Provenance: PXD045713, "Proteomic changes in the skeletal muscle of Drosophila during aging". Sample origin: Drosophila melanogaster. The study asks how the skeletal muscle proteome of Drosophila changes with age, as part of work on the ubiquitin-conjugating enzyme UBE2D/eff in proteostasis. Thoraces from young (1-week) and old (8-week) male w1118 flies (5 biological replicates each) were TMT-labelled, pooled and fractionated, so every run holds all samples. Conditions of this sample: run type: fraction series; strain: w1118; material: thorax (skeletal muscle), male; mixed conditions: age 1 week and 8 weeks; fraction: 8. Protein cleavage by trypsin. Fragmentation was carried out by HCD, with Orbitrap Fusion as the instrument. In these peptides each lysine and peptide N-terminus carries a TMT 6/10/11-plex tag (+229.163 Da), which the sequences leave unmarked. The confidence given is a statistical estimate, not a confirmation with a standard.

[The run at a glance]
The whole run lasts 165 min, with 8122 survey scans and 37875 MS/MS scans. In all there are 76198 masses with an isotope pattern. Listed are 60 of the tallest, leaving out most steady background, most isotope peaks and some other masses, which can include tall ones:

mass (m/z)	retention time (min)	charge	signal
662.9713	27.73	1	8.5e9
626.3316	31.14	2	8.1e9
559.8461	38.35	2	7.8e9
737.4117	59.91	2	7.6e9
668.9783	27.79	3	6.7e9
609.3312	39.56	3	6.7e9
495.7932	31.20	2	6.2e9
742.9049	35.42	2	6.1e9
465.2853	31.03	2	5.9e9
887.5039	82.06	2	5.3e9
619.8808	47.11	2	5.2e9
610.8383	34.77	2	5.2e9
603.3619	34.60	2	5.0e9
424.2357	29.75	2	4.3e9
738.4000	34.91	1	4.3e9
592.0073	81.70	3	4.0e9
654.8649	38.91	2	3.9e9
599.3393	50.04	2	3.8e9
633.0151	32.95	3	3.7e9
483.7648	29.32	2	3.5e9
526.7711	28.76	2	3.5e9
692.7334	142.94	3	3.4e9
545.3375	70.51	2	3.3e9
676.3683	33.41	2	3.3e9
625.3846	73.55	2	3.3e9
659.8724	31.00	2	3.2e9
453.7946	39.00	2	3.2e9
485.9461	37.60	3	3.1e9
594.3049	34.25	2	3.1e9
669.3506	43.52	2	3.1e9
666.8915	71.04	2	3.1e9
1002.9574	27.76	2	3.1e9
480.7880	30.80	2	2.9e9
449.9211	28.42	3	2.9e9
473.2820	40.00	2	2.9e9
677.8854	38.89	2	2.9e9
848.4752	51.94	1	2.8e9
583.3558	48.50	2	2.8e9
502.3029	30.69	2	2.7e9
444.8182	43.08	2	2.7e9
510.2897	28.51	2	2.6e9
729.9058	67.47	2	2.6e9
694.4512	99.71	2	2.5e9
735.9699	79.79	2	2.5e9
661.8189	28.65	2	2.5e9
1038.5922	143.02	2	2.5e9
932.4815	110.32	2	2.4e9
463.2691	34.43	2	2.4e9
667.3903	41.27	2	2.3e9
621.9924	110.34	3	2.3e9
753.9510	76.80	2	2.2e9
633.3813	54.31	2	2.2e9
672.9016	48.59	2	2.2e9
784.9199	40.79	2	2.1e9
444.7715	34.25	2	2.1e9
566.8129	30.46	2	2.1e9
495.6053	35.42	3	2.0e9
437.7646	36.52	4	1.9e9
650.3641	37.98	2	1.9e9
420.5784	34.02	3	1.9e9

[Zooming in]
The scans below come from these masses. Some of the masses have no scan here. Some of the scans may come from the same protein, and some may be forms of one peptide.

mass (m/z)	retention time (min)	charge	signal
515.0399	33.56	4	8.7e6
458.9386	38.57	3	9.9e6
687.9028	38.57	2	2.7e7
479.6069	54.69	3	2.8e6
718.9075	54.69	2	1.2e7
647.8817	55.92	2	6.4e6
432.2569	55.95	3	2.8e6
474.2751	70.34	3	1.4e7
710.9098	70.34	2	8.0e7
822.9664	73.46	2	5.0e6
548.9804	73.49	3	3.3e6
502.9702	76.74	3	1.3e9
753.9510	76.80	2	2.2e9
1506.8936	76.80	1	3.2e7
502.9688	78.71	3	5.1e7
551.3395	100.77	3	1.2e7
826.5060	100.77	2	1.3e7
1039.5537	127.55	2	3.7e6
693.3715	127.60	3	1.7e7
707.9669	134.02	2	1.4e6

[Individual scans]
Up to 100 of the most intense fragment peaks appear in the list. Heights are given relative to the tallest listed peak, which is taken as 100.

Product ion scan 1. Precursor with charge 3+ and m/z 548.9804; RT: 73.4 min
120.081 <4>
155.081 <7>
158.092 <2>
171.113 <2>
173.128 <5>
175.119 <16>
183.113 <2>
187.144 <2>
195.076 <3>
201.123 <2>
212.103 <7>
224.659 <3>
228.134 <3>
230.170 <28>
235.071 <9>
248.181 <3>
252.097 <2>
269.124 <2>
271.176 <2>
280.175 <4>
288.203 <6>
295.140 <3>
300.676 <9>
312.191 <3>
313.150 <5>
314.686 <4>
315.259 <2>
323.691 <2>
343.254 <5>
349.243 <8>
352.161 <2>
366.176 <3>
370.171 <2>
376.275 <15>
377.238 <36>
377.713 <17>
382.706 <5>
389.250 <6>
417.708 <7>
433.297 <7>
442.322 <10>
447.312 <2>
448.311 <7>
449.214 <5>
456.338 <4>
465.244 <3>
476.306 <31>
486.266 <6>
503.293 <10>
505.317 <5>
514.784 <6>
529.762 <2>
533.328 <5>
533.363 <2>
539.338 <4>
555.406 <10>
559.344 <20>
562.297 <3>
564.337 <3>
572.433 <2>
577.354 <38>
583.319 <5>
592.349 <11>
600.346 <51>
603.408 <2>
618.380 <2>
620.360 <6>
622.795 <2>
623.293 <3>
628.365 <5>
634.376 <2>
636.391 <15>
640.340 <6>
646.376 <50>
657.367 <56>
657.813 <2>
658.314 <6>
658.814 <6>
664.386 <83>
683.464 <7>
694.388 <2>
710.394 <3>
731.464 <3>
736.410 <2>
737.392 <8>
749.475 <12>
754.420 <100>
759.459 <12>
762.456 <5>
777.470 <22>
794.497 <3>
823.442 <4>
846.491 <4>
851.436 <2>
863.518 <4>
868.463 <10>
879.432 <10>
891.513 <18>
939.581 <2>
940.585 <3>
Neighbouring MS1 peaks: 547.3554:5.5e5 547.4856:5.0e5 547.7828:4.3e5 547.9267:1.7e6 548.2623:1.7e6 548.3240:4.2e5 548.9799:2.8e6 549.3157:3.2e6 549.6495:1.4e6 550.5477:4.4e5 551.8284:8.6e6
Top hit: FVTSLNPGPNTIR, confident, 99%
Annotation:
- y1 +R, 175.119
- y2 +I, 288.203
- y3 +T, 389.250
- y4 +N, 503.293
- y5 +P, 600.346
- y5²⁺, 300.676
- y6 +G, 657.367
- y7 +P, 754.420
- y7²⁺, 377.713
- y8 +N, 868.463
- b1 +F, 377.238
- b2 +V, 476.306
- b3 +T, 577.354
- b4 +S, 664.386
- b5 +L, 777.470
- b6 +N, 891.513
- y1-NH3, 158.092
- y2-NH3, 271.176
- y4-NH3, 486.266
- y5-NH3, 583.319
- y6-NH3, 640.340
- y7-H2O, 736.410
- y7-NH3, 737.392
- y8-NH3, 851.436
- b3-H2O, 559.344
- b4-H2O, 646.376
- b5-H2O, 759.459
- a1, 349.243
- a2, 448.311
- a4, 636.391
- a5, 749.475
- a6, 863.518
- internal-PG, 155.081
- internal-VT-CO, 173.128
- internal-VT-H2O, 183.113
- internal-VT, 201.123
- internal-NP, 212.103
- internal-LN, 228.134
- internal-NPG, 269.124
- internal-PNT-H2O, 295.140
- internal-PNT, 313.150
- internal-NPGP, 366.176
- internal-GPNT, 370.171
- imm(F), 120.081
- intact tag, 230.170

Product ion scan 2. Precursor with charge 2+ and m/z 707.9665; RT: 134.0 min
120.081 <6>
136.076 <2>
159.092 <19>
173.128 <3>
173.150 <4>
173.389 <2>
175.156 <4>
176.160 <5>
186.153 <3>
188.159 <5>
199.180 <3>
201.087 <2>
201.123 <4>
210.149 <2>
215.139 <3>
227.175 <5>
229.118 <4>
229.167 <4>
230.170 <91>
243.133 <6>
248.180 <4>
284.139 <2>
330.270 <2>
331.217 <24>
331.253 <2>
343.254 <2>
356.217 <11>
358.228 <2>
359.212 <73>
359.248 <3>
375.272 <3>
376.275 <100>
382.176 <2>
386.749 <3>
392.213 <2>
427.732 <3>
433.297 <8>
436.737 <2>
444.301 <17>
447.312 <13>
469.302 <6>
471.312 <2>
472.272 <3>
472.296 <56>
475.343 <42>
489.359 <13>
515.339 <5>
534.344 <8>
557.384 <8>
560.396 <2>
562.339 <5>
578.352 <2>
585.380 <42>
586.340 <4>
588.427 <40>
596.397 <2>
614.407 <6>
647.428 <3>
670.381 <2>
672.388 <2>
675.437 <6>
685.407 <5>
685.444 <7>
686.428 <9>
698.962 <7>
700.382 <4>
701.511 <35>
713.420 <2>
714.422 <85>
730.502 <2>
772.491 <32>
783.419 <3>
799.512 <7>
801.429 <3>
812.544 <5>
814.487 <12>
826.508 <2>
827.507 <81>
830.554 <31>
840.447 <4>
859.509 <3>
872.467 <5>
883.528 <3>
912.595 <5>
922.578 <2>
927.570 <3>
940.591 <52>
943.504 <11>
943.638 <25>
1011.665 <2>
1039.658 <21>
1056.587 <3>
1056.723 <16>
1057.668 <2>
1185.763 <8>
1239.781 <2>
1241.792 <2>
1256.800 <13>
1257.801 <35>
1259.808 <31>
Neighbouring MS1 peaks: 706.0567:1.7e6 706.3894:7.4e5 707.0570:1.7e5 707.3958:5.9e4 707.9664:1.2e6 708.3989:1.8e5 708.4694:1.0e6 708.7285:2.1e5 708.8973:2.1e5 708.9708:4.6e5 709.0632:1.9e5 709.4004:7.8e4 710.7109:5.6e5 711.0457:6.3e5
Top hit: ELLELLVK, confident, 99%
Annotation:
- y1 +K, 376.275
- y2 +V, 475.343
- y3 +L, 588.427
- y4 +L, 701.511
- y5 +E, 830.554
- y6 +L, 943.638
- y7 +L, 1056.723
- b1 +E, 359.212
- b2 +L, 472.296
- b3 +L, 585.380
- b4 +E, 714.422
- b5 +L, 827.507
- b6 +L, 940.591
- b7 +V, 1039.658
- y1-NH3, 359.248
- y5-H2O, 812.544
- b6-H2O, 922.578
- a1, 331.217
- a2, 444.301
- a3, 557.384
- a4, 686.428
- a5, 799.512
- a6, 912.595
- a7, 1011.665
- precursor-H2O²⁺, 698.962
- internal-LL-CO, 199.180
- internal-LE-CO, 215.139
- internal-LL, 227.175
- internal-LE, 243.133
- internal-LLE, 356.217
- internal-LLEL, 469.302
- intact tag, 230.170

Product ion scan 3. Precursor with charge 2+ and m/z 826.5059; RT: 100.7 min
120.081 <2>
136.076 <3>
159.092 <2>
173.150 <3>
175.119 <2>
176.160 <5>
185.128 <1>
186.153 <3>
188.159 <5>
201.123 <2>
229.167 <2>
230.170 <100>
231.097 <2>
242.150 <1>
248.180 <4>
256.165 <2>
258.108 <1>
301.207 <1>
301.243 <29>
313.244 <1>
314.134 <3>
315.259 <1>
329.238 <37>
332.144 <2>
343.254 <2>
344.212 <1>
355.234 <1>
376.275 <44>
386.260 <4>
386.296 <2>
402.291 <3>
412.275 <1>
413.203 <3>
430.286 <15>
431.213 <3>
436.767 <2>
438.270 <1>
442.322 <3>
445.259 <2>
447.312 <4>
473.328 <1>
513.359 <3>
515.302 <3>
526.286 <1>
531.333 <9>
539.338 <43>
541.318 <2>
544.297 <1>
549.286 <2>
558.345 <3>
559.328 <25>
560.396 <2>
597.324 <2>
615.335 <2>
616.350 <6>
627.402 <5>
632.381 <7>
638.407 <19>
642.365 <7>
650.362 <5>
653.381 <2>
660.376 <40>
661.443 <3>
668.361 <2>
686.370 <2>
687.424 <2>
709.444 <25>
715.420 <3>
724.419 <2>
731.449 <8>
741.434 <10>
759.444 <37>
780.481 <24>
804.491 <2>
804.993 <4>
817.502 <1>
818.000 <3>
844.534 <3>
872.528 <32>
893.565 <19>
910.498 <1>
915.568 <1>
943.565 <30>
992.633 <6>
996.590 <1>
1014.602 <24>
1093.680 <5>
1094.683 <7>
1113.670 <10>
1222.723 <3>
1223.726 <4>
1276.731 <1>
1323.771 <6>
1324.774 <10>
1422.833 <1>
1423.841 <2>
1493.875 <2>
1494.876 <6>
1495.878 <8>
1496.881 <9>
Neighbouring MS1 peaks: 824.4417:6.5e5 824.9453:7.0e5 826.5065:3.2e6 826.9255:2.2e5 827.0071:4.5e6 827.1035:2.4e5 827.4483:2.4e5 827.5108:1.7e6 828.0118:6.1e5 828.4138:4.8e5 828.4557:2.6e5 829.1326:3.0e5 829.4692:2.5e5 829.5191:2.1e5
Top hit: VTETVLAAVYK, confident, 99%
Annotation:
- y1 +K, 376.275
- y2 +Y, 539.338
- y3 +V, 638.407
- y4 +A, 709.444
- y5 +A, 780.481
- y6 +L, 893.565
- y7 +V, 992.633
- y8 +T, 1093.680
- y9 +E, 1222.723
- y10 +T, 1323.771
- b1 +V, 329.238
- b2 +T, 430.286
- b3 +E, 559.328
- b4 +T, 660.376
- b5 +V, 759.444
- b6 +L, 872.528
- b7 +A, 943.565
- b8 +A, 1014.602
- b9 +V, 1113.670
- b10 +Y, 1276.731
- y10-H2O²⁺, 653.381
- b2-H2O, 412.275
- b3-H2O, 541.318
- b4-H2O, 642.365
- b5-H2O, 741.434
- b8-H2O, 996.590
- a1, 301.243
- a2, 402.291
- a3, 531.333
- a4, 632.381
- a5, 731.449
- a6, 844.534
- a7, 915.568
- precursor-H2O²⁺, 817.502
- internal-LA, 185.128
- internal-TV, 201.123
- internal-TE, 231.097
- internal-AAV, 242.150
- internal-LAA, 256.165
- internal-TET-H2O, 314.134
- internal-TET, 332.144
- internal-VLAA, 355.234
- internal-TETV, 431.213
- imm(Y), 136.076
- intact tag, 230.170
- y8 iso1, 1094.683
- y9 iso1, 1223.726
- y10 iso1, 1324.774

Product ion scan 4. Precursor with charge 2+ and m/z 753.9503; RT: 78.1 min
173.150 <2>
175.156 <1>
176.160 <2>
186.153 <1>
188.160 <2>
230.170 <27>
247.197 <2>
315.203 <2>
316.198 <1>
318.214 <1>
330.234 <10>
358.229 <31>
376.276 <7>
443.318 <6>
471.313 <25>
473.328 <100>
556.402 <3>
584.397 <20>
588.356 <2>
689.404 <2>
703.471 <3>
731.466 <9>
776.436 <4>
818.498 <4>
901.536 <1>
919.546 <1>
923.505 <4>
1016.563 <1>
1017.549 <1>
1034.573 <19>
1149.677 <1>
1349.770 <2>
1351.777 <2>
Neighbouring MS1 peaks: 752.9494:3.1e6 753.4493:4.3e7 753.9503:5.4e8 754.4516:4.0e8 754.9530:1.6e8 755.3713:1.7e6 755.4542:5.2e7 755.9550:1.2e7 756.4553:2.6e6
Top hit: QLLFSTDPK, confident, 99%
Annotation:
- y1 +K, 376.276
- y2 +P, 473.328
- y3 +D, 588.356
- y4 +T, 689.404
- y5 +S, 776.436
- y6 +F, 923.505
- y8 +LL, 1149.677
- b1 +Q, 358.229
- b2 +L, 471.313
- b3 +L, 584.397
- b4 +F, 731.466
- b5 +S, 818.498
- b6 +T, 919.546
- b7 +D, 1034.573
- b6-H2O, 901.536
- b7-H2O, 1016.563
- b7-NH3, 1017.549
- a1, 330.234
- a2, 443.318
- a3, 556.402
- a4, 703.471
- intact tag, 230.170

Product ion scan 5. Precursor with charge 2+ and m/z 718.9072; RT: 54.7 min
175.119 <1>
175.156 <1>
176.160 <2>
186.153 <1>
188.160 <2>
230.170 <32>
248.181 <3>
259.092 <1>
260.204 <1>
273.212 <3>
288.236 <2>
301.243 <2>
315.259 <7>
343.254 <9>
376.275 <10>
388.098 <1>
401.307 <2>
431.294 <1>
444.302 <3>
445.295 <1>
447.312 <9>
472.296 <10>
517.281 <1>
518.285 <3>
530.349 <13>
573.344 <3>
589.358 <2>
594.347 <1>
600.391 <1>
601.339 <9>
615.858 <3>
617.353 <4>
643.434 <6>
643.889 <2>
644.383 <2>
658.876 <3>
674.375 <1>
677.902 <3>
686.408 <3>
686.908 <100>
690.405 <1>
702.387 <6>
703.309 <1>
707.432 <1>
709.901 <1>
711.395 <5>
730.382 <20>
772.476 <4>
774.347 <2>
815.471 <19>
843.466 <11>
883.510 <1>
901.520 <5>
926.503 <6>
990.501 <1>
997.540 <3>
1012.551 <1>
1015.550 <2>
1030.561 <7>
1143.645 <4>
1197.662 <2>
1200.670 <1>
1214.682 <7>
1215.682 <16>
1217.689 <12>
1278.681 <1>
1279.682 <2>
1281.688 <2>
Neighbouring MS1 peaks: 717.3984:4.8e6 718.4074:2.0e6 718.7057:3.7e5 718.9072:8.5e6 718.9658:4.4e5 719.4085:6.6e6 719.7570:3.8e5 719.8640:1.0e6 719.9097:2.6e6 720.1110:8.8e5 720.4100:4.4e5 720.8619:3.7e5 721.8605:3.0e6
Top hit: LEEEIM[Oxidation]AK, confident, 99%
Annotation:
- y1 +K, 376.275
- y2 +A, 447.312
- y3 +M[Oxidation], 594.347
- y4 +I, 707.432
- b1 +L, 343.254
- b2 +E, 472.296
- b3 +E, 601.339
- b4 +E, 730.382
- b5 +I, 843.466
- b6 +M[Oxidation], 990.501
- y3-CH4SO, 530.349
- y4-CH4SO, 643.434
- y4-NH3, 690.405
- y5-CH4SO, 772.476
- y6-CH4SO, 901.520
- y7-CH4SO, 1030.561
- b6-CH4SO, 926.503
- b7-CH4SO, 997.540
- a1, 315.259
- a2, 444.302
- a3, 573.344
- a4, 702.387
- a5, 815.471
- precursor-CH4SO²⁺, 686.908
- precursor-H2O²⁺, 709.901
- intact tag, 230.170

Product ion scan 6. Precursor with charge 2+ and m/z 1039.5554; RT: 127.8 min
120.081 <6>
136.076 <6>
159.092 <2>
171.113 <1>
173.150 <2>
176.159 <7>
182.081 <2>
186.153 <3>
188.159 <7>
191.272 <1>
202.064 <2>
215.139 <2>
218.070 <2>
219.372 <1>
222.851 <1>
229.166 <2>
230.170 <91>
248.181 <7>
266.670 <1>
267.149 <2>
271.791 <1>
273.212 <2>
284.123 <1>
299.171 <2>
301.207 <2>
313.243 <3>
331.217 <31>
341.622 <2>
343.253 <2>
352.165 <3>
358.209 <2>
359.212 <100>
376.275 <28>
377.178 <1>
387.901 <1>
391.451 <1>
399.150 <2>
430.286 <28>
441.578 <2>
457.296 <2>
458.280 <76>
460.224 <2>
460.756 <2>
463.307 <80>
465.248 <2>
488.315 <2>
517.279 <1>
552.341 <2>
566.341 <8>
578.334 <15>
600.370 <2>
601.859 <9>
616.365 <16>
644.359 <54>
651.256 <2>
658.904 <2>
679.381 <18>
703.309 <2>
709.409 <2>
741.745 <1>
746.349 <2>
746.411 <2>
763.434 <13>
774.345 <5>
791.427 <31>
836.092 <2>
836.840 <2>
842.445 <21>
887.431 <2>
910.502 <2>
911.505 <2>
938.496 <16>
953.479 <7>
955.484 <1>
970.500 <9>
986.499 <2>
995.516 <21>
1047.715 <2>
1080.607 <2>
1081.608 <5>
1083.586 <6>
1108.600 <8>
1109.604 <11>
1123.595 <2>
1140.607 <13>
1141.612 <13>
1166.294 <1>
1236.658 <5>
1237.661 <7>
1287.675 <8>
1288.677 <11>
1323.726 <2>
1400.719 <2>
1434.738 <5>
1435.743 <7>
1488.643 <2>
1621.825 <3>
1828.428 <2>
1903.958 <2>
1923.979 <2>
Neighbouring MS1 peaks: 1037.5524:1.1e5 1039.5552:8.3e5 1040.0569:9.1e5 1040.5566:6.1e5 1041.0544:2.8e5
Top hit: EVWFFGLQYTDSK, confident, 99%
Annotation:
- y1 +K, 376.275
- y2 +S, 463.307
- y3 +D, 578.334
- y4 +T, 679.381
- y5 +Y, 842.445
- y6 +Q, 970.500
- y7 +L, 1083.586
- y8 +G, 1140.607
- y9 +F, 1287.675
- y10 +F, 1434.738
- b1 +E, 359.212
- b2 +V, 458.280
- b3 +W, 644.359
- b4 +F, 791.427
- b5 +F, 938.496
- b6 +G, 995.516
- b7 +L, 1108.600
- b8 +Q, 1236.658
- y6-NH3, 953.479
- a1, 331.217
- a2, 430.286
- a3, 616.365
- a4, 763.434
- a5, 910.502
- a7, 1080.607
- internal-GL, 171.113
- internal-GLQ, 299.171
- internal-FFG, 352.165
- internal-FFGL, 465.248
- imm(F), 120.081
- imm(Y), 136.076
- imm(W), 159.092
- intact tag, 230.170
- b7 iso1, 1109.604
- y8 iso1, 1141.612
- b8 iso1, 1237.661
- y9 iso1, 1288.677
- y10 iso1, 1435.743

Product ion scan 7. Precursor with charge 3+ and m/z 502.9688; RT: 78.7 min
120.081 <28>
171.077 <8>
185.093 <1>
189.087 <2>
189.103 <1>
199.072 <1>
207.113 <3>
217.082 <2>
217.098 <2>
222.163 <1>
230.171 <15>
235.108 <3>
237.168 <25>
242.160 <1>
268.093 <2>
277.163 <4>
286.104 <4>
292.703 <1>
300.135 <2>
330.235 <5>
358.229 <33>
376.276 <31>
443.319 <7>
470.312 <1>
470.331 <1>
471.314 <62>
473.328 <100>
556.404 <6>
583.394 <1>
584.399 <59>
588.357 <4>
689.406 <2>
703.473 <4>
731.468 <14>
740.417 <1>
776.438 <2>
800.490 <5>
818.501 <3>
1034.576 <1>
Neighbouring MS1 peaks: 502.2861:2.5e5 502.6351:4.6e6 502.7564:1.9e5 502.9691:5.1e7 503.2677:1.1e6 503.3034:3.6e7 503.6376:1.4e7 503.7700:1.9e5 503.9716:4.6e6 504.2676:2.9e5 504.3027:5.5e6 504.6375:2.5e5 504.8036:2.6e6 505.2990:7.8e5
The same neutral mass as scan 4, in a different charge state. Shared peaks include that scan's b4, b5, b7, y1, y2, y3, y4 and y5.
Top hit: QLLFSTDPK, confident, 99%
Annotation:
- y1 +K, 376.276
- y2 +P, 473.328
- y2²⁺, 237.168
- y3 +D, 588.357
- y4 +T, 689.406
- y5 +S, 776.438
- b1 +Q, 358.229
- b2 +L, 471.314
- b3 +L, 584.399
- b4 +F, 731.468
- b5 +S, 818.501
- b7 +TD, 1034.576
- b5-H2O, 800.490
- a1, 330.235
- a2, 443.319
- a3, 556.404
- a4, 703.473
- internal-ST-H2O, 171.077
- internal-ST, 189.087
- internal-TD-H2O, 199.072
- internal-FS-CO, 207.113
- internal-TD, 217.082
- internal-FS-H2O, 217.098
- internal-FS, 235.108
- imm(F), 120.081
- intact tag, 230.171

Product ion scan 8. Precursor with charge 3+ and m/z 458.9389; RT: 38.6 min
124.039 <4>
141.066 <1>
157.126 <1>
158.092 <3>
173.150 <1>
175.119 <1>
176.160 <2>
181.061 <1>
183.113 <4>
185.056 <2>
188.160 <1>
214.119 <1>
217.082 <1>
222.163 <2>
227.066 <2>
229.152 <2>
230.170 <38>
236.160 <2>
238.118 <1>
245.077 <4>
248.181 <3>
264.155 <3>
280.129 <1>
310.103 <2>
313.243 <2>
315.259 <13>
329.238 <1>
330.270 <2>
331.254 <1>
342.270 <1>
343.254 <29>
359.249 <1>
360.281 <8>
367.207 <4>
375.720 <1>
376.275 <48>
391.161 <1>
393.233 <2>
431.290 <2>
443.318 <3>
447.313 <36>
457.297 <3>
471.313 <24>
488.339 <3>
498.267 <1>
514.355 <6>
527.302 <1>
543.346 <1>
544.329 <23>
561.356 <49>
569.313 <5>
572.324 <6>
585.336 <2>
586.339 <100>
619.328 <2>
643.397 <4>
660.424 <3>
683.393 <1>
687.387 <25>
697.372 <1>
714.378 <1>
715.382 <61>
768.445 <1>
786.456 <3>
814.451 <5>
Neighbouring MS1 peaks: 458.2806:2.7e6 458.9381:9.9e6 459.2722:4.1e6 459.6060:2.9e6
Top hit: IQDEVNAK, confident, 99%
Annotation:
- y1 +K, 376.275
- y2 +A, 447.313
- y3 +N, 561.356
- y4 +V, 660.424
- b1 +I, 343.254
- b2 +Q, 471.313
- b3 +D, 586.339
- b4 +E, 715.382
- b5 +V, 814.451
- y1-NH3, 359.249
- y3-H2O, 543.346
- y3-NH3, 544.329
- y4-NH3, 643.397
- b3-NH3, 569.313
- b4-H2O, 697.372
- a1, 315.259
- a2, 443.318
- a4, 687.387
- a5, 786.456
- internal-VN, 214.119
- internal-DE-CO, 217.082
- internal-DE-H2O, 227.066
- internal-DE, 245.077
- intact tag, 230.170

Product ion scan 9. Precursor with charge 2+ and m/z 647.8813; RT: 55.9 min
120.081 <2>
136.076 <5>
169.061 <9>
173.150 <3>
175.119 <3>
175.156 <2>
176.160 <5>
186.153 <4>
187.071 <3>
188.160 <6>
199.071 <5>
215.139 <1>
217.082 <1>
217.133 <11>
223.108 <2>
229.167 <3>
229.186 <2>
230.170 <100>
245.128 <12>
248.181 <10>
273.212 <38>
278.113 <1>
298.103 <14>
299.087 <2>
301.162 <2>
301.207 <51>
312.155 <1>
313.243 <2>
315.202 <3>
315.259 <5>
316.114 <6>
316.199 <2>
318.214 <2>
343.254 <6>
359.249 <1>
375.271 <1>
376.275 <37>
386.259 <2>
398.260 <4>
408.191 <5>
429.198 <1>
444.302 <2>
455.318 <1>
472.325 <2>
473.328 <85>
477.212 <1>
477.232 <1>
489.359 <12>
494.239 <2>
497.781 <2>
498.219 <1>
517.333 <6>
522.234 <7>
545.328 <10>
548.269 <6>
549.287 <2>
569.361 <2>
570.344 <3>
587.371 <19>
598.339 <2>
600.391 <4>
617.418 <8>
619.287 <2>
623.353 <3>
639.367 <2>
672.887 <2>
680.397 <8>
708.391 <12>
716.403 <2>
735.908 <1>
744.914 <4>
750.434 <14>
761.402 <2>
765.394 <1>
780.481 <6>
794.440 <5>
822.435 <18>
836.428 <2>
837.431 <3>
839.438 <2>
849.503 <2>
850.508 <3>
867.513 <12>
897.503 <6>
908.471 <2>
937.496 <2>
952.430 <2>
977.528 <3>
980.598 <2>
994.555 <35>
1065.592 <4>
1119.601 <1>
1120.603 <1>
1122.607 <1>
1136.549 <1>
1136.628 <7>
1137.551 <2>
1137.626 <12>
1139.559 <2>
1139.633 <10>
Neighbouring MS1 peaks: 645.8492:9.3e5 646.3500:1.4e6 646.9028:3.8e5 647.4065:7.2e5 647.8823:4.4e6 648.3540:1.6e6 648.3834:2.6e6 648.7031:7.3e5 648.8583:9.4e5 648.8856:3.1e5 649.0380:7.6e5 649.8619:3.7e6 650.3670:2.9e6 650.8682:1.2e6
Top hit: APFYNPK, confident, 99%
Annotation:
- y1 +K, 376.275
- y2 +P, 473.328
- y3 +N, 587.371
- y4 +Y, 750.434
- y5 +F, 897.503
- y6 +P, 994.555
- y6²⁺, 497.781
- b1 +A, 301.207
- b2 +P, 398.260
- b3 +F, 545.328
- b4 +Y, 708.391
- b5 +N, 822.435
- y1-NH3, 359.249
- y2-H2O, 455.318
- y3-H2O, 569.361
- y3-NH3, 570.344
- y6-NH3, 977.528
- a1, 273.212
- a3, 517.333
- a4, 680.397
- a5, 794.440
- precursor-NH3²⁺, 639.367
- internal-PF-CO, 217.133
- internal-PF, 245.128
- internal-YN, 278.113
- internal-PFY, 408.191
- internal-PFYN, 522.234
- internal-PFYNP, 619.287
- imm(F), 120.081
- imm(Y), 136.076
- intact tag, 230.170

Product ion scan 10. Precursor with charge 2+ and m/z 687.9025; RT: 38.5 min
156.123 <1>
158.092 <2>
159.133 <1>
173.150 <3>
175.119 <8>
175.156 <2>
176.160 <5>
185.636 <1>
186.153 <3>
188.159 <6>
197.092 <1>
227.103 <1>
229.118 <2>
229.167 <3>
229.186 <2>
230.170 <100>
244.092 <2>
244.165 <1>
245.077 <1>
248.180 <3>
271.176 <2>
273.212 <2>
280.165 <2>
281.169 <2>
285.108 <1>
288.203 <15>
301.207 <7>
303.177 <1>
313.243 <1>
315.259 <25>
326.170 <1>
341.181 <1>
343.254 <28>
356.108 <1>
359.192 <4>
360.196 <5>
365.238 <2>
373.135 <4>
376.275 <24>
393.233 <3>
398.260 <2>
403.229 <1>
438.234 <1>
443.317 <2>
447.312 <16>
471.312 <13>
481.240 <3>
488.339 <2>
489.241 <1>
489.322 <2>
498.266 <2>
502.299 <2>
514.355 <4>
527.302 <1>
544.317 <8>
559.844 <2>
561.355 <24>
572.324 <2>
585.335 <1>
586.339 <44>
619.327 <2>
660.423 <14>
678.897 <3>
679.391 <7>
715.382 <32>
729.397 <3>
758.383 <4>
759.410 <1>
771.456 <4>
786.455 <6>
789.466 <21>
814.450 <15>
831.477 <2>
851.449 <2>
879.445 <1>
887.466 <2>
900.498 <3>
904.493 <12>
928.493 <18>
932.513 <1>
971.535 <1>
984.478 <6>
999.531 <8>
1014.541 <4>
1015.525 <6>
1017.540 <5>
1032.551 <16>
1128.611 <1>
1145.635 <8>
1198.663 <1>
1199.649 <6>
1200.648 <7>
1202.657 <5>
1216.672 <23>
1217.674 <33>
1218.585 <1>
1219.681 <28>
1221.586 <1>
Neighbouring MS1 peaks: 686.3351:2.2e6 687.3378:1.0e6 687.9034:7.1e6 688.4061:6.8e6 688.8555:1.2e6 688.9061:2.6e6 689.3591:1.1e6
Same neutral mass as scan 8, in a different charge state and at about the same time. Shared peaks include scan 8's b2, b3, b4, b5, y1, y2, y3 and y4.
Top hit: IQDEVNAK, confident, 99%
Annotation:
- y1 +K, 376.275
- y2 +A, 447.312
- y3 +N, 561.355
- y4 +V, 660.423
- y5 +E, 789.466
- y6 +D, 904.493
- y7 +Q, 1032.551
- b1 +I, 343.254
- b2 +Q, 471.312
- b3 +D, 586.339
- b4 +E, 715.382
- b5 +V, 814.450
- b6 +N, 928.493
- b7 +A, 999.531
- y5-H2O, 771.456
- y6-NH3, 887.466
- y7-H2O, 1014.541
- y7-NH3, 1015.525
- a1, 315.259
- a2, 443.317
- a5, 786.455
- a6, 900.498
- a7, 971.535
- precursor-H2O²⁺, 678.897
- precursor-NH3²⁺, 679.391
- internal-EV, 229.118
- internal-QD, 244.092
- internal-DE, 245.077
- internal-QDE, 373.135
- intact tag, 230.170

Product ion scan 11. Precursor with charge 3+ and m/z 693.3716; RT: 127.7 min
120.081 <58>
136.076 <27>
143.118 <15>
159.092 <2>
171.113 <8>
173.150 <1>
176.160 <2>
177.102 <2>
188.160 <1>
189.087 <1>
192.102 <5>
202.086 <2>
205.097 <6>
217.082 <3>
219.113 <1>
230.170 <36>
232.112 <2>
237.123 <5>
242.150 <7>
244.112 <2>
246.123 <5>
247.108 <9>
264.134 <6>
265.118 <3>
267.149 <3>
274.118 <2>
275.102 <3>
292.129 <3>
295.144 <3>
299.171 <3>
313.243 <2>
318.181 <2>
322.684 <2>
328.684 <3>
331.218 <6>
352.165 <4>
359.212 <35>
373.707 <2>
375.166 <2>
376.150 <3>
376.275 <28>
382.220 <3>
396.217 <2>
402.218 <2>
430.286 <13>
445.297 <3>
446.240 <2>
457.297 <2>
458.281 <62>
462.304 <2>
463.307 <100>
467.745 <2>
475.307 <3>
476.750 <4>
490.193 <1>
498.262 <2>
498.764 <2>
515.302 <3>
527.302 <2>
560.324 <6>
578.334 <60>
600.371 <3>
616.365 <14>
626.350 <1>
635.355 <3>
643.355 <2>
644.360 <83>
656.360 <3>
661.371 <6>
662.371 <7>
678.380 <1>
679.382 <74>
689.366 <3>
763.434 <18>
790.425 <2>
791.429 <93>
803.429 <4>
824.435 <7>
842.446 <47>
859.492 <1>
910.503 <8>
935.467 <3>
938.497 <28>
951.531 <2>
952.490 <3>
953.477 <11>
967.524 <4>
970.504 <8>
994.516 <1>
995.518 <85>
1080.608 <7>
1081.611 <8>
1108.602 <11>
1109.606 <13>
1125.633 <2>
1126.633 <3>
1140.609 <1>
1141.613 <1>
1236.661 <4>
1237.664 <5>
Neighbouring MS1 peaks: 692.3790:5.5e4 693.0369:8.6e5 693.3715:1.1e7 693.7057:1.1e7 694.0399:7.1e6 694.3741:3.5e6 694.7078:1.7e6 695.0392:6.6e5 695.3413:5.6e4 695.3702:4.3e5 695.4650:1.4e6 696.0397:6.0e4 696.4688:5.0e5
The same neutral mass as scan 6, in a different charge state and at about the same time. Recurring here: that scan's b8, y1, y2, y3, y4, y5, y6 and y8.
Top hit: EVWFFGLQYTDSK, confident, 99%
Annotation:
- y1 +K, 376.275
- y2 +S, 463.307
- y3 +D, 578.334
- y4 +T, 679.382
- y5 +Y, 842.446
- y6 +Q, 970.504
- y8 +GL, 1140.609
- b1 +E, 359.212
- b2 +V, 458.281
- b3 +W, 644.360
- b4 +F, 791.429
- b5 +F, 938.497
- b6 +G, 995.518
- b7 +L, 1108.602
- b8 +Q, 1236.661
- y2-H2O, 445.297
- y3-H2O, 560.324
- y4-H2O, 661.371
- y5-H2O, 824.435
- y6-H2O, 952.490
- y6-NH3, 953.477
- y6-H2O²⁺, 476.750
- b3-H2O, 626.350
- a1, 331.218
- a2, 430.286
- a3, 616.365
- a4, 763.434
- a5, 910.503
- a6, 967.524
- a7, 1080.608
- internal-GL-CO, 143.118
- internal-GL, 171.113
- internal-FG-CO, 177.102
- internal-TD-CO, 189.087
- internal-FG, 205.097
- internal-TD, 217.082
- internal-YT-CO, 237.123
- internal-LQ, 242.150
- internal-YT-H2O, 247.108
- internal-QY-CO, 264.134
- internal-YT, 265.118
- internal-FF-CO, 267.149
- internal-QY, 292.129
- internal-FF, 295.144
- internal-GLQ, 299.171
- internal-FGL, 318.181
- internal-FFG, 352.165
- internal-FGLQ, 446.240
- imm(F), 120.081
- imm(Y), 136.076
- imm(W), 159.092
- intact tag, 230.170
- a7 iso1, 1081.611
- b7 iso1, 1109.606
- y8 iso1, 1141.613
- b8 iso1, 1237.664

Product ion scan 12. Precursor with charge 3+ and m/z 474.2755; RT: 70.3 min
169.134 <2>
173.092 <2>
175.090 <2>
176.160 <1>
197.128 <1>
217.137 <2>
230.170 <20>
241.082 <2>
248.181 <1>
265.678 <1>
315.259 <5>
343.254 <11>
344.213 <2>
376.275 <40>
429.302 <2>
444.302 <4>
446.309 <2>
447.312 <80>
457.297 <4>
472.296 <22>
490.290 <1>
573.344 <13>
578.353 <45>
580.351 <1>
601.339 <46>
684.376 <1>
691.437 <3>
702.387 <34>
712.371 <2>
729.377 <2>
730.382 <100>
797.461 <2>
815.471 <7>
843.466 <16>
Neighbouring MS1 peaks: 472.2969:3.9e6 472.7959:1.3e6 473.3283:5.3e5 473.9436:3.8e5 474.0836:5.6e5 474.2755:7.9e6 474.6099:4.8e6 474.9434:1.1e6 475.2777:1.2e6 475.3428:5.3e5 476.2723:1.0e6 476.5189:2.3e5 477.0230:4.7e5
Relative to scan 5, this peptide measures about 16.00 Da lighter. The peaks in common include scan 5's b1, b2, b3, b4, b5, y1 and y2. Shifted by that mass: scan 5's y3 to 578.353, y4 to 691.437.
Top hit: LEEEIMAK, confident, 99%
Annotation:
- y1 +K, 376.275
- y2 +A, 447.312
- y3 +M, 578.353
- y4 +I, 691.437
- b1 +L, 343.254
- b2 +E, 472.296
- b3 +E, 601.339
- b4 +E, 730.382
- b5 +I, 843.466
- y2-H2O, 429.302
- b4-H2O, 712.371
- a1, 315.259
- a2, 444.302
- a3, 573.344
- a4, 702.387
- a5, 815.471
- intact tag, 230.170

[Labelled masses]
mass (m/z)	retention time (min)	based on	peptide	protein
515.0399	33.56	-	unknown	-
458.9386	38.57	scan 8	IQDEVNAK	Moe
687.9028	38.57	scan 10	IQDEVNAK	Moe
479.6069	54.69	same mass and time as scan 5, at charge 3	LEEEIM[Oxidation]AK	Moe
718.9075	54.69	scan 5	LEEEIM[Oxidation]AK	Moe
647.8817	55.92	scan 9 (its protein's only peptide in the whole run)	APFYNPK	fat-spondin (rests on one peptide)
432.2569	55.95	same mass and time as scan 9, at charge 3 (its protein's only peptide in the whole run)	APFYNPK	fat-spondin (rests on one peptide)
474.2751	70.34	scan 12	LEEEIMAK	Moe
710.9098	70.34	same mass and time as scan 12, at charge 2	LEEEIMAK	Moe
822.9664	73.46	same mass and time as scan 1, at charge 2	FVTSLNPGPNTIR	PPO2
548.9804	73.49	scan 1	FVTSLNPGPNTIR	PPO2
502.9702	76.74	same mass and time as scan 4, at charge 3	QLLFSTDPK	Ald1
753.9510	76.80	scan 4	QLLFSTDPK	Ald1
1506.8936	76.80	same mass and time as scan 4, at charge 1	QLLFSTDPK	Ald1
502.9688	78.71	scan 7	QLLFSTDPK	Ald1
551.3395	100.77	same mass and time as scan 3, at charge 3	VTETVLAAVYK	Ald1
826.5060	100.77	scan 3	VTETVLAAVYK	Ald1
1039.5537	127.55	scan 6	EVWFFGLQYTDSK	Moe
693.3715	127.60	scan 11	EVWFFGLQYTDSK	Moe
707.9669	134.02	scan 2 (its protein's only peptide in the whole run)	ELLELLVK	IntS4 (rests on one peptide)

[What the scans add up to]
- Scans 3, 4 and 7: 2 peptides of Fructose-bisphosphate aldolase (Ald1, P07764). These scans cover residues 61-69 and 205-215 of its 361 residues.
- Scans 5, 6, 8, 10, 11 and 12: 3 peptides of Moesin/ezrin/radixin homolog 1 (Moe, P46150). These scans cover residues 42-54, 411-418 and 425-432 of its 578 residues.